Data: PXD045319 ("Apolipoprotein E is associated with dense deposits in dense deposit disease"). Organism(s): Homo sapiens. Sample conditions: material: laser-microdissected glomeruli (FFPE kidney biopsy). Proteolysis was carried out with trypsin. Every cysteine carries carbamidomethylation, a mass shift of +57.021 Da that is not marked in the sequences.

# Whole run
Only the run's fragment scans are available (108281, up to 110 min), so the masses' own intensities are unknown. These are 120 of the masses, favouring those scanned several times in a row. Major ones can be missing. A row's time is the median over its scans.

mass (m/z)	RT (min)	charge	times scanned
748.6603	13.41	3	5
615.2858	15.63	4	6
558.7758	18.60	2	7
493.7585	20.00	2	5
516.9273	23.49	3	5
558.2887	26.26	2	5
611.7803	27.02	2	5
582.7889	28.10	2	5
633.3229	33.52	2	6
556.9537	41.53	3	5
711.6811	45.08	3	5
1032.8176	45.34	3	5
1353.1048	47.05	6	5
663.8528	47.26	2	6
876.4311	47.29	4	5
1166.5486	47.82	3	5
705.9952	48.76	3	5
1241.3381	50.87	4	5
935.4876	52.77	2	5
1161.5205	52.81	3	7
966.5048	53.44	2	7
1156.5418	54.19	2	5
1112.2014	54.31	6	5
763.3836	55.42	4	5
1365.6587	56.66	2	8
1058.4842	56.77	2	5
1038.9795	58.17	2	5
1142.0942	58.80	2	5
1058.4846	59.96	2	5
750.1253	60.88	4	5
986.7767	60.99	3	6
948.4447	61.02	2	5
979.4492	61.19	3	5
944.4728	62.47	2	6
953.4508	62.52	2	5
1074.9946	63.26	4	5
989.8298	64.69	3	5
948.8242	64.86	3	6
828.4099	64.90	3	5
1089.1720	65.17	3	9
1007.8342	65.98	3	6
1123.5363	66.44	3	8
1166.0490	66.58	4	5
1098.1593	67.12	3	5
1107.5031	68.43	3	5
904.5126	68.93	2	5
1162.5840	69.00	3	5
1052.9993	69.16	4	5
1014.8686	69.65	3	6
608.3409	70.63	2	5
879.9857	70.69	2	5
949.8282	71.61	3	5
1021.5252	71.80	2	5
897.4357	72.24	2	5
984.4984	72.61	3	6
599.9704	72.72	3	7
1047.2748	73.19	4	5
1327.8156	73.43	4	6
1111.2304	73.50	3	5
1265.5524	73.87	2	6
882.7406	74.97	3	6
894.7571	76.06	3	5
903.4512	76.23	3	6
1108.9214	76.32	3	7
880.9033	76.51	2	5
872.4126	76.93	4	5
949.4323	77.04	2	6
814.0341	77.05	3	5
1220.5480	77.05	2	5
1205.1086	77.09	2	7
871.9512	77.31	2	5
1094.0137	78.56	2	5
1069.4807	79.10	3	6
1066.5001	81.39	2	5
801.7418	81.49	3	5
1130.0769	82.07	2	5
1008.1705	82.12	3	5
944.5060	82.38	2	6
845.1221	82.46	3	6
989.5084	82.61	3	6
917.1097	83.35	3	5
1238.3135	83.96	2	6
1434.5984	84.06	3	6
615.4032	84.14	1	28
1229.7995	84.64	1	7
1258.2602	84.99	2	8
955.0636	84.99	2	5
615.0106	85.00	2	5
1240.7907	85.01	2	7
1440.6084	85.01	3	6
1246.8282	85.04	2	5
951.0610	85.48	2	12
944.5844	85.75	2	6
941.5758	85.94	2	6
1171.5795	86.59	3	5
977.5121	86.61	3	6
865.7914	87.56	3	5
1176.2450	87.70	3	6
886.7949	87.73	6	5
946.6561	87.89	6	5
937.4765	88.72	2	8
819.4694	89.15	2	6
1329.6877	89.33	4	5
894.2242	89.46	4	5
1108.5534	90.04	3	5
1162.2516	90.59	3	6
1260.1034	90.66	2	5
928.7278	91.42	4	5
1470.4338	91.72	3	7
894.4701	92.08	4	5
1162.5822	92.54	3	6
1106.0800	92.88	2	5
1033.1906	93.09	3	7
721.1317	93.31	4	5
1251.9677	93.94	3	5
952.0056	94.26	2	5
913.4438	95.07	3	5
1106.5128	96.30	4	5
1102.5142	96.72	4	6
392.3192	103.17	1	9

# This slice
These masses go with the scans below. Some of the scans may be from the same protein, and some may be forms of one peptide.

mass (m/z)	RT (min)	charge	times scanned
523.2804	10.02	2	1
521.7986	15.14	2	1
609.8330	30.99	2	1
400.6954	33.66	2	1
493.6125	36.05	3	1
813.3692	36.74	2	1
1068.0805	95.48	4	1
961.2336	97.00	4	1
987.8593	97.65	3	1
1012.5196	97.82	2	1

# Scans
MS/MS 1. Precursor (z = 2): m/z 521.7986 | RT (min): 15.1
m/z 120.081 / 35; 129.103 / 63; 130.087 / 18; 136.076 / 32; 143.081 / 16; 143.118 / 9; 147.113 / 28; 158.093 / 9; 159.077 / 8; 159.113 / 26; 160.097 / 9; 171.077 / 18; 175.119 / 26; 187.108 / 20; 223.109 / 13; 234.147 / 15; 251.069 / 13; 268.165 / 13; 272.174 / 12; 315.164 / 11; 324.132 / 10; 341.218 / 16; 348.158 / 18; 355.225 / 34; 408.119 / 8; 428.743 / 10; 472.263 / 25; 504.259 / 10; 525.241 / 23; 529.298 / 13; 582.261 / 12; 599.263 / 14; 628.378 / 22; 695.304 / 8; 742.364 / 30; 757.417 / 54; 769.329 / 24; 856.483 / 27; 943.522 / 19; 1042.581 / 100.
Peptide matches:
1) VSVEVEKPR [very high, 99%]
Source protein: Ketohexokinase (KHK, P50053)
Peaks accounted for:
m/z 120.081 / 35 <unknown>; 129.103 / 63 <unknown>; 130.087 / 18 <unknown>; 136.076 / 32 <unknown>; 143.081 / 16 <unknown>; 143.118 / 9 <unknown>; 147.113 / 28 <unknown>; 158.093 / 9 <y1-NH3>; 159.077 / 8 <unknown>; 159.113 / 26 <a2>; 160.097 / 9 <unknown>; 171.077 / 18 <unknown>; 175.119 / 26 <y1>; 187.108 / 20 <b2>; 223.109 / 13 <unknown>; 234.147 / 15 <unknown>; 251.069 / 13 <unknown>; 268.165 / 13 <b3-H2O>; 272.174 / 12 <y2>; 315.164 / 11 <unknown>; 324.132 / 10 <unknown>; 341.218 / 16 <unknown>; 348.158 / 18 <unknown>; 355.225 / 34 <unknown>; 408.119 / 8 <unknown>; 428.743 / 10 <y7^2>; 472.263 / 25 <y8^2>; 504.259 / 10 <unknown>; 525.241 / 23 <unknown>; 529.298 / 13 <unknown>; 582.261 / 12 <unknown>; 599.263 / 14 <unknown>; 628.378 / 22 <y5>; 695.304 / 8 <unknown>; 742.364 / 30 <unknown>; 757.417 / 54 <y6>; 769.329 / 24 <unknown>; 856.483 / 27 <y7>; 943.522 / 19 <y8>; 1042.581 / 100 <unknown>.

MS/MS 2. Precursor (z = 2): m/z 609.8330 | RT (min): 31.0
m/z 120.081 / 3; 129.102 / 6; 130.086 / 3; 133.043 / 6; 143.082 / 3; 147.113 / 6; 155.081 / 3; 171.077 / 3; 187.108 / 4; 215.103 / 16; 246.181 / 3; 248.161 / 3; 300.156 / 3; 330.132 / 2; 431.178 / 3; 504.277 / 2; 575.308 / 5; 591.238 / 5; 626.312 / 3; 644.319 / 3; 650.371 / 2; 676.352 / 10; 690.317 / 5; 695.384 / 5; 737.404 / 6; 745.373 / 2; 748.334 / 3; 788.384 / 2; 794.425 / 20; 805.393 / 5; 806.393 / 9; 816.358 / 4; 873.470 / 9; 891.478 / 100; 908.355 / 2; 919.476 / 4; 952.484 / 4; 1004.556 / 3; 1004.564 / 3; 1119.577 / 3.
Peptide matches:
1) VDLPGSSTTLTK [very high, 99%]
Source protein: Sorbin and SH3 domain-containing protein 2 (SORBS2, O94875)
Peaks accounted for:
m/z 120.081 / 3 <unknown>; 129.102 / 6 <y1-H2O>; 130.086 / 3 <y1-NH3>; 133.043 / 6 <unknown>; 143.082 / 3 <unknown>; 147.113 / 6 <y1>; 155.081 / 3 <PG internal>; 171.077 / 3 <unknown>; 187.108 / 4 <a2>; 215.103 / 16 <b2>; 246.181 / 3 <unknown>; 248.161 / 3 <y2>; 300.156 / 3 <unknown>; 330.132 / 2 <unknown>; 431.178 / 3 <unknown>; 504.277 / 2 <unknown>; 575.308 / 5 <unknown>; 591.238 / 5 <unknown>; 626.312 / 3 <unknown>; 644.319 / 3 <unknown>; 650.371 / 2 <y6>; 676.352 / 10 <unknown>; 690.317 / 5 <unknown>; 695.384 / 5 <unknown>; 737.404 / 6 <y7>; 745.373 / 2 <unknown>; 748.334 / 3 <unknown>; 788.384 / 2 <unknown>; 794.425 / 20 <y8>; 805.393 / 5 <unknown>; 806.393 / 9 <unknown>; 816.358 / 4 <unknown>; 873.470 / 9 <y9-H2O>; 891.478 / 100 <y9>; 908.355 / 2 <unknown>; 919.476 / 4 <unknown>; 952.484 / 4 <unknown>; 1004.556 / 3 <unknown>; 1004.564 / 3 <y10>; 1119.577 / 3 <unknown>.

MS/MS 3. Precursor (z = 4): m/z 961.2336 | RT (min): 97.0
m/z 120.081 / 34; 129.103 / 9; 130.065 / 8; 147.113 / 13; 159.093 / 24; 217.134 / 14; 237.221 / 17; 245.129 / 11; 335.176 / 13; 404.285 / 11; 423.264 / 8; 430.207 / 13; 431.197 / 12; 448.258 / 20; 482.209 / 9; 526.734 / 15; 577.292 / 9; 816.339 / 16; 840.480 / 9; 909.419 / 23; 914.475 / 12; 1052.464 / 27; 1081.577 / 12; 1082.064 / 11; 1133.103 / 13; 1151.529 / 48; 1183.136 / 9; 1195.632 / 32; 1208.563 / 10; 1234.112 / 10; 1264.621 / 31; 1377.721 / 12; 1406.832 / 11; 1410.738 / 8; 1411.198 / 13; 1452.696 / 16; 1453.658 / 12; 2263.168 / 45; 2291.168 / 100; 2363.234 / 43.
Peptide matches:
1) RSADMWSFAVLLWELVTREVPFADLSNMEIGMK [high, 90%]
Source protein: Scaffold protein ILK (ILK, Q13418)
Peaks accounted for:
m/z 120.081 / 34 <Imm-F>; 129.103 / 9 <y1-H2O>; 130.065 / 8 <unknown>; 147.113 / 13 <y1>; 159.093 / 24 <Imm-W>; 217.134 / 14 <PF-CO internal>; 237.221 / 17 <unknown>; 245.129 / 11 <PF internal>; 335.176 / 13 <y3>; 404.285 / 11 <unknown>; 423.264 / 8 <unknown>; 430.207 / 13 <b4>; 431.197 / 12 <PFAD internal>; 448.258 / 20 <y4>; 482.209 / 9 <b8-H2O^2>; 526.734 / 15 <b9^2>; 577.292 / 9 <y5>; 816.339 / 16 <b7-H2O>; 840.480 / 9 <unknown>; 909.419 / 23 <y8>; 914.475 / 12 <unknown>; 1052.464 / 27 <b9>; 1081.577 / 12 <b18^2>; 1082.064 / 11 <unknown>; 1133.103 / 13 <unknown>; 1151.529 / 48 <b10>; 1183.136 / 9 <unknown>; 1195.632 / 32 <b20^2>; 1208.563 / 10 <y11>; 1234.112 / 10 <unknown>; 1264.621 / 31 <b11>; 1377.721 / 12 <b12>; 1406.832 / 11 <unknown>; 1410.738 / 8 <b24^2>; 1411.198 / 13 <unknown>; 1452.696 / 16 <y13>; 1453.658 / 12 <unknown>; 2263.168 / 45 <a19>; 2291.168 / 100 <b19>; 2363.234 / 43 <unknown>.

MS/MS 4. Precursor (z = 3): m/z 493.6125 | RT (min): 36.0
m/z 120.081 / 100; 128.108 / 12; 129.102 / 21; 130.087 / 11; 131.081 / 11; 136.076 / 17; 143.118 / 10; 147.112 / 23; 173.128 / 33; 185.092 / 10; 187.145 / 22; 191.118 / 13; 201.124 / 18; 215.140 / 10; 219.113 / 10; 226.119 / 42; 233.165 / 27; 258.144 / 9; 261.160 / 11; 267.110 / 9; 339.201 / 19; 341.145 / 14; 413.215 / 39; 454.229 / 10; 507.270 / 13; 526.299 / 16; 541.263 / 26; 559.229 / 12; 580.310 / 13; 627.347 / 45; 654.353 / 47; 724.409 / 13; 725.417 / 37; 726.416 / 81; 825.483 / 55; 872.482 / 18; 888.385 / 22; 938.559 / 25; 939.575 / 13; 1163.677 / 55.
Peptide matches:
1) VTDPQLVVTLHEK [very high, 99%]
Source protein: Platelet-derived growth factor receptor beta (PDGFRB, P09619)
Peaks accounted for:
m/z 120.081 / 100 <unknown>; 128.108 / 12 <unknown>; 129.102 / 21 <y1-H2O>; 130.087 / 11 <y1-NH3>; 131.081 / 11 <unknown>; 136.076 / 17 <unknown>; 143.118 / 10 <unknown>; 147.112 / 23 <y1>; 173.128 / 33 <a2>; 185.092 / 10 <unknown>; 187.145 / 22 <TL-CO internal>; 191.118 / 13 <unknown>; 201.124 / 18 <b2>; 215.140 / 10 <TL internal>; 219.113 / 10 <unknown>; 226.119 / 42 <PQ internal>; 233.165 / 27 <unknown>; 258.144 / 9 <y2-H2O>; 261.160 / 11 <unknown>; 267.110 / 9 <HE internal>; 339.201 / 19 <PQL internal>; 341.145 / 14 <DPQ internal>; 413.215 / 39 <y3>; 454.229 / 10 <DPQL internal>; 507.270 / 13 <unknown>; 526.299 / 16 <y4>; 541.263 / 26 <b5>; 559.229 / 12 <unknown>; 580.310 / 13 <unknown>; 627.347 / 45 <y5>; 654.353 / 47 <b6>; 724.409 / 13 <unknown>; 725.417 / 37 <unknown>; 726.416 / 81 <y6>; 825.483 / 55 <y7>; 872.482 / 18 <unknown>; 888.385 / 22 <unknown>; 938.559 / 25 <y8>; 939.575 / 13 <unknown>; 1163.677 / 55 <y10>.

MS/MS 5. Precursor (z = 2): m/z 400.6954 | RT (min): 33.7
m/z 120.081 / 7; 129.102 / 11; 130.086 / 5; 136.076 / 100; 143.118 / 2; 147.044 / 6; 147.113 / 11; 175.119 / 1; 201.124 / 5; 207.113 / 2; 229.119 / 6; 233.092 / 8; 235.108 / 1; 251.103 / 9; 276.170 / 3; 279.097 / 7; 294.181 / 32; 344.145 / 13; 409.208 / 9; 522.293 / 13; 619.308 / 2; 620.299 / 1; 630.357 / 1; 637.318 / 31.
Peptide matches: unassigned

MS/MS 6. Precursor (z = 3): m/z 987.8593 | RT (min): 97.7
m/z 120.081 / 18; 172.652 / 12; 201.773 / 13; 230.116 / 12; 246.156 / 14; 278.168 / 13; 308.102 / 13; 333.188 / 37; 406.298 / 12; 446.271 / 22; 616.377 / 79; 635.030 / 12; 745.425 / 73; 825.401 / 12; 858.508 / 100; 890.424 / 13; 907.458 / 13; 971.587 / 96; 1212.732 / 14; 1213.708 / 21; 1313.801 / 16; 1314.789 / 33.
Peptide matches:
1) MAAAFNTTVAALEDELTQLILEGLISAR [high, 90%]
Source protein: COP9 signalosome complex subunit 1 (GPS1, Q13098)
Peaks accounted for:
m/z 120.081 / 18 <Imm-F>; 172.652 / 12 <unknown>; 201.773 / 13 <unknown>; 230.116 / 12 <TQ internal>; 246.156 / 14 <y2>; 278.168 / 13 <unknown>; 308.102 / 13 <unknown>; 333.188 / 37 <y3>; 406.298 / 12 <unknown>; 446.271 / 22 <y4>; 616.377 / 79 <y6>; 635.030 / 12 <unknown>; 745.425 / 73 <y7>; 825.401 / 12 <unknown>; 858.508 / 100 <y8>; 890.424 / 13 <unknown>; 907.458 / 13 <unknown>; 971.587 / 96 <y9>; 1212.732 / 14 <y11>; 1213.708 / 21 <unknown>; 1313.801 / 16 <unknown>; 1314.789 / 33 <unknown>.

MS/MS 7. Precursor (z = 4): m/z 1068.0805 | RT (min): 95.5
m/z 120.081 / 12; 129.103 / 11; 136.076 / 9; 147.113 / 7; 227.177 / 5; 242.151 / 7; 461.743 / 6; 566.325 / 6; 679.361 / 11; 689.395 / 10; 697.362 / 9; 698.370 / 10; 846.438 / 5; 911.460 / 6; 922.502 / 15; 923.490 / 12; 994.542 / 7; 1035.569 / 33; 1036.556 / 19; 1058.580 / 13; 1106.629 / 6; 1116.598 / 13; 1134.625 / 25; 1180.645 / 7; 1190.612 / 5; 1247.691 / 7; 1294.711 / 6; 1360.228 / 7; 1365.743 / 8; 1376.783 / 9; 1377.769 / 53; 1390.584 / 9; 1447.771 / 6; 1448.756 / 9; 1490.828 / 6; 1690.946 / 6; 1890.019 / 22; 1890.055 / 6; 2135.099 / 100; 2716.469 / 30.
Peptide matches:
1) TIHLTMPQLVLQGSYDLQDLLAQAELPAILHTELN(deam)LQK [low, 45%]
2) TIHLTMPQLVLQGSYDLQDLLAQAELPAILHTELNLQ(deam)K [low, 40%]
Source protein: Angiotensinogen (AGT, P01019)
Peaks accounted for, taking the likeliest candidate:
m/z 120.081 / 12 <unknown>; 129.103 / 11 <y1-H2O>; 136.076 / 9 <Imm-Y>; 147.113 / 7 <y1>; 227.177 / 5 <unknown>; 242.151 / 7 <QL internal>; 461.743 / 6 <b8^2>; 566.325 / 6 <b5>; 679.361 / 11 <b6-H2O>; 689.395 / 10 <y12^2>; 697.362 / 9 <b6>; 698.370 / 10 <unknown>; 846.438 / 5 <y7>; 911.460 / 6 <unknown>; 922.502 / 15 <unknown>; 923.490 / 12 <unknown>; 994.542 / 7 <unknown>; 1035.569 / 33 <b9>; 1036.556 / 19 <unknown>; 1058.580 / 13 <y19^2>; 1106.629 / 6 <a10>; 1116.598 / 13 <y30^3>; 1134.625 / 25 <b10>; 1180.645 / 7 <unknown>; 1190.612 / 5 <b21^2>; 1247.691 / 7 <b11>; 1294.711 / 6 <unknown>; 1360.228 / 7 <unknown>; 1365.743 / 8 <unknown>; 1376.783 / 9 <unknown>; 1377.769 / 53 <y12>; 1390.584 / 9 <unknown>; 1447.771 / 6 <y26^2>; 1448.756 / 9 <unknown>; 1490.828 / 6 <y13>; 1690.946 / 6 <y15>; 1890.019 / 22 <y17>; 1890.055 / 6 <unknown>; 2135.099 / 100 <unknown>; 2716.469 / 30 <unknown>.

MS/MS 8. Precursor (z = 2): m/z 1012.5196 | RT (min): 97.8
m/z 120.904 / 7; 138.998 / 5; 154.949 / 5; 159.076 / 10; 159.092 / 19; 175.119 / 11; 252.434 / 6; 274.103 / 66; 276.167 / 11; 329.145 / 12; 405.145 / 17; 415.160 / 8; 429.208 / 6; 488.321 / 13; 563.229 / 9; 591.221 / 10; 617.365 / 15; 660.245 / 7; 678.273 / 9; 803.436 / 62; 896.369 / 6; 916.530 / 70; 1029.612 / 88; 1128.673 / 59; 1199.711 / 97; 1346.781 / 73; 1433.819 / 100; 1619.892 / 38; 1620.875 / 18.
Peptide matches:
1) SADMWSFAVLLWELVTR [very high, 99%]
Source protein: Scaffold protein ILK (ILK, Q13418)
Peaks accounted for:
m/z 120.904 / 7 <unknown>; 138.998 / 5 <unknown>; 154.949 / 5 <unknown>; 159.076 / 10 <b2>; 159.092 / 19 <Imm-W>; 175.119 / 11 <y1>; 252.434 / 6 <unknown>; 274.103 / 66 <b3>; 276.167 / 11 <y2>; 329.145 / 12 <unknown>; 405.145 / 17 <b4>; 415.160 / 8 <unknown>; 429.208 / 6 <unknown>; 488.321 / 13 <y4>; 563.229 / 9 <a5>; 591.221 / 10 <b5>; 617.365 / 15 <y5>; 660.245 / 7 <b6-H2O>; 678.273 / 9 <unknown>; 803.436 / 62 <y6>; 896.369 / 6 <b8>; 916.530 / 70 <y7>; 1029.612 / 88 <y8>; 1128.673 / 59 <y9>; 1199.711 / 97 <y10>; 1346.781 / 73 <y11>; 1433.819 / 100 <y12>; 1619.892 / 38 <y13>; 1620.875 / 18 <unknown>.

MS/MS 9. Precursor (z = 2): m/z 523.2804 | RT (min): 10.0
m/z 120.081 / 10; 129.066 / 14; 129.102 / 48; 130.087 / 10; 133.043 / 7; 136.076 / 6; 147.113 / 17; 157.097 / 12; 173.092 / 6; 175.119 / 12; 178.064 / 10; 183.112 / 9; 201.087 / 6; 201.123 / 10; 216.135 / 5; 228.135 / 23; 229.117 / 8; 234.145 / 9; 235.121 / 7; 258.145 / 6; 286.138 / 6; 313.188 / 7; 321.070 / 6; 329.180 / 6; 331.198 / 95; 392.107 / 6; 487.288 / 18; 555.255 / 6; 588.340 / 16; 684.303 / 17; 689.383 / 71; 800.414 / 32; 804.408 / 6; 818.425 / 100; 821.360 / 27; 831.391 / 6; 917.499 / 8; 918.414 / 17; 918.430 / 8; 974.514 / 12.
Peptide matches:
1) QVEKSTEPK [very high, 98%]
Source protein: Centrosome and spindle pole-associated protein 1 (CSPP1, Q1MSJ5)
Peaks accounted for:
m/z 120.081 / 10 <unknown>; 129.066 / 14 <unknown>; 129.102 / 48 <y1-H2O>; 130.087 / 10 <y1-NH3>; 133.043 / 7 <unknown>; 136.076 / 6 <unknown>; 147.113 / 17 <y1>; 157.097 / 12 <unknown>; 173.092 / 6 <unknown>; 175.119 / 12 <unknown>; 178.064 / 10 <unknown>; 183.112 / 9 <unknown>; 201.087 / 6 <unknown>; 201.123 / 10 <unknown>; 216.135 / 5 <unknown>; 228.135 / 23 <b2>; 229.117 / 8 <y4-NH3^2>; 234.145 / 9 <unknown>; 235.121 / 7 <unknown>; 258.145 / 6 <unknown>; 286.138 / 6 <unknown>; 313.188 / 7 <unknown>; 321.070 / 6 <unknown>; 329.180 / 6 <a3>; 331.198 / 95 <unknown>; 392.107 / 6 <unknown>; 487.288 / 18 <unknown>; 555.255 / 6 <unknown>; 588.340 / 16 <unknown>; 684.303 / 17 <unknown>; 689.383 / 71 <y6>; 800.414 / 32 <y7-H2O>; 804.408 / 6 <unknown>; 818.425 / 100 <y7>; 821.360 / 27 <unknown>; 831.391 / 6 <unknown>; 917.499 / 8 <y8>; 918.414 / 17 <unknown>; 918.430 / 8 <unknown>; 974.514 / 12 <unknown>.

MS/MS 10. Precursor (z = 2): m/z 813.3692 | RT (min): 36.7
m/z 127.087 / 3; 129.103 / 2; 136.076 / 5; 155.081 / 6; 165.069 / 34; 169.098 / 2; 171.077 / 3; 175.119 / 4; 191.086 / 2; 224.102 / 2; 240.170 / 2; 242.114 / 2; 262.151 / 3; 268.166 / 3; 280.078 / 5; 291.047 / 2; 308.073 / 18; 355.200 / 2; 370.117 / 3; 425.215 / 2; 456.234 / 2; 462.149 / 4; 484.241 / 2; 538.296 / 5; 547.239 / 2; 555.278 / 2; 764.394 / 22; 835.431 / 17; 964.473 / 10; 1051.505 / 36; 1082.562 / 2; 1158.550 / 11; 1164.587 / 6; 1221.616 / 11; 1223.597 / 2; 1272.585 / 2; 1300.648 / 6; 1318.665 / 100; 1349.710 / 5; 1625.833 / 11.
Peptide matches:
1) M(ox)CPGLSEAPELYSR [very high, 99%]
Source protein: Mas-related G-protein coupled receptor member F (MRGPRF, Q96AM1)
Peaks accounted for:
m/z 127.087 / 3 <PG-CO internal>; 129.103 / 2 <unknown>; 136.076 / 5 <Imm-Y>; 155.081 / 6 <PG internal>; 165.069 / 34 <unknown>; 169.098 / 2 <AP internal>; 171.077 / 3 <unknown>; 175.119 / 4 <y1>; 191.086 / 2 <unknown>; 224.102 / 2 <unknown>; 240.170 / 2 <unknown>; 242.114 / 2 <unknown>; 262.151 / 3 <y2>; 268.166 / 3 <PGL internal>; 280.078 / 5 <a2>; 291.047 / 2 <unknown>; 308.073 / 18 <b2>; 355.200 / 2 <PGLS internal>; 370.117 / 3 <unknown>; 425.215 / 2 <y3>; 456.234 / 2 <unknown>; 462.149 / 4 <b4>; 484.241 / 2 <PGLSE internal>; 538.296 / 5 <y4>; 547.239 / 2 <unknown>; 555.278 / 2 <PGLSEA internal>; 764.394 / 22 <y6>; 835.431 / 17 <y7>; 964.473 / 10 <y8>; 1051.505 / 36 <y9>; 1082.562 / 2 <unknown>; 1158.550 / 11 <unknown>; 1164.587 / 6 <y10>; 1221.616 / 11 <y11>; 1223.597 / 2 <unknown>; 1272.585 / 2 <unknown>; 1300.648 / 6 <y12-H2O>; 1318.665 / 100 <y12>; 1349.710 / 5 <unknown>; 1625.833 / 11 <unknown>.

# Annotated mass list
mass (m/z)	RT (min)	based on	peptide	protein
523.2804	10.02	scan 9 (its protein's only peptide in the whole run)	QVEKSTEPK	CSPP1 (rests on one peptide)
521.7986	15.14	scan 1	VSVEVEKPR	KHK
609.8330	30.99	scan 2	VDLPGSSTTLTK	SORBS2
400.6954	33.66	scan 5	unknown	-
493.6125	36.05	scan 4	VTDPQLVVTLHEK	PDGFRB
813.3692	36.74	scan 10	M(ox)CPGLSEAPELYSR	MRGPRF
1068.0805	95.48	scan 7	TIHLTMPQLVLQGSYDLQDLLAQAELPAILHTELN(deam)LQK (site uncertain)	AGT
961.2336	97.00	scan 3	RSADMWSFAVLLWELVTREVPFADLSNMEIGMK	ILK
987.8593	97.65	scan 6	MAAAFNTTVAALEDELTQLILEGLISAR	GPS1
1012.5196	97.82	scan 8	SADMWSFAVLLWELVTR	ILK

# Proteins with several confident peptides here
- Scans 3 and 8: 2 peptides of Scaffold protein ILK (ILK, Q13418). These scans cover residues 371-403 of its 452 residues.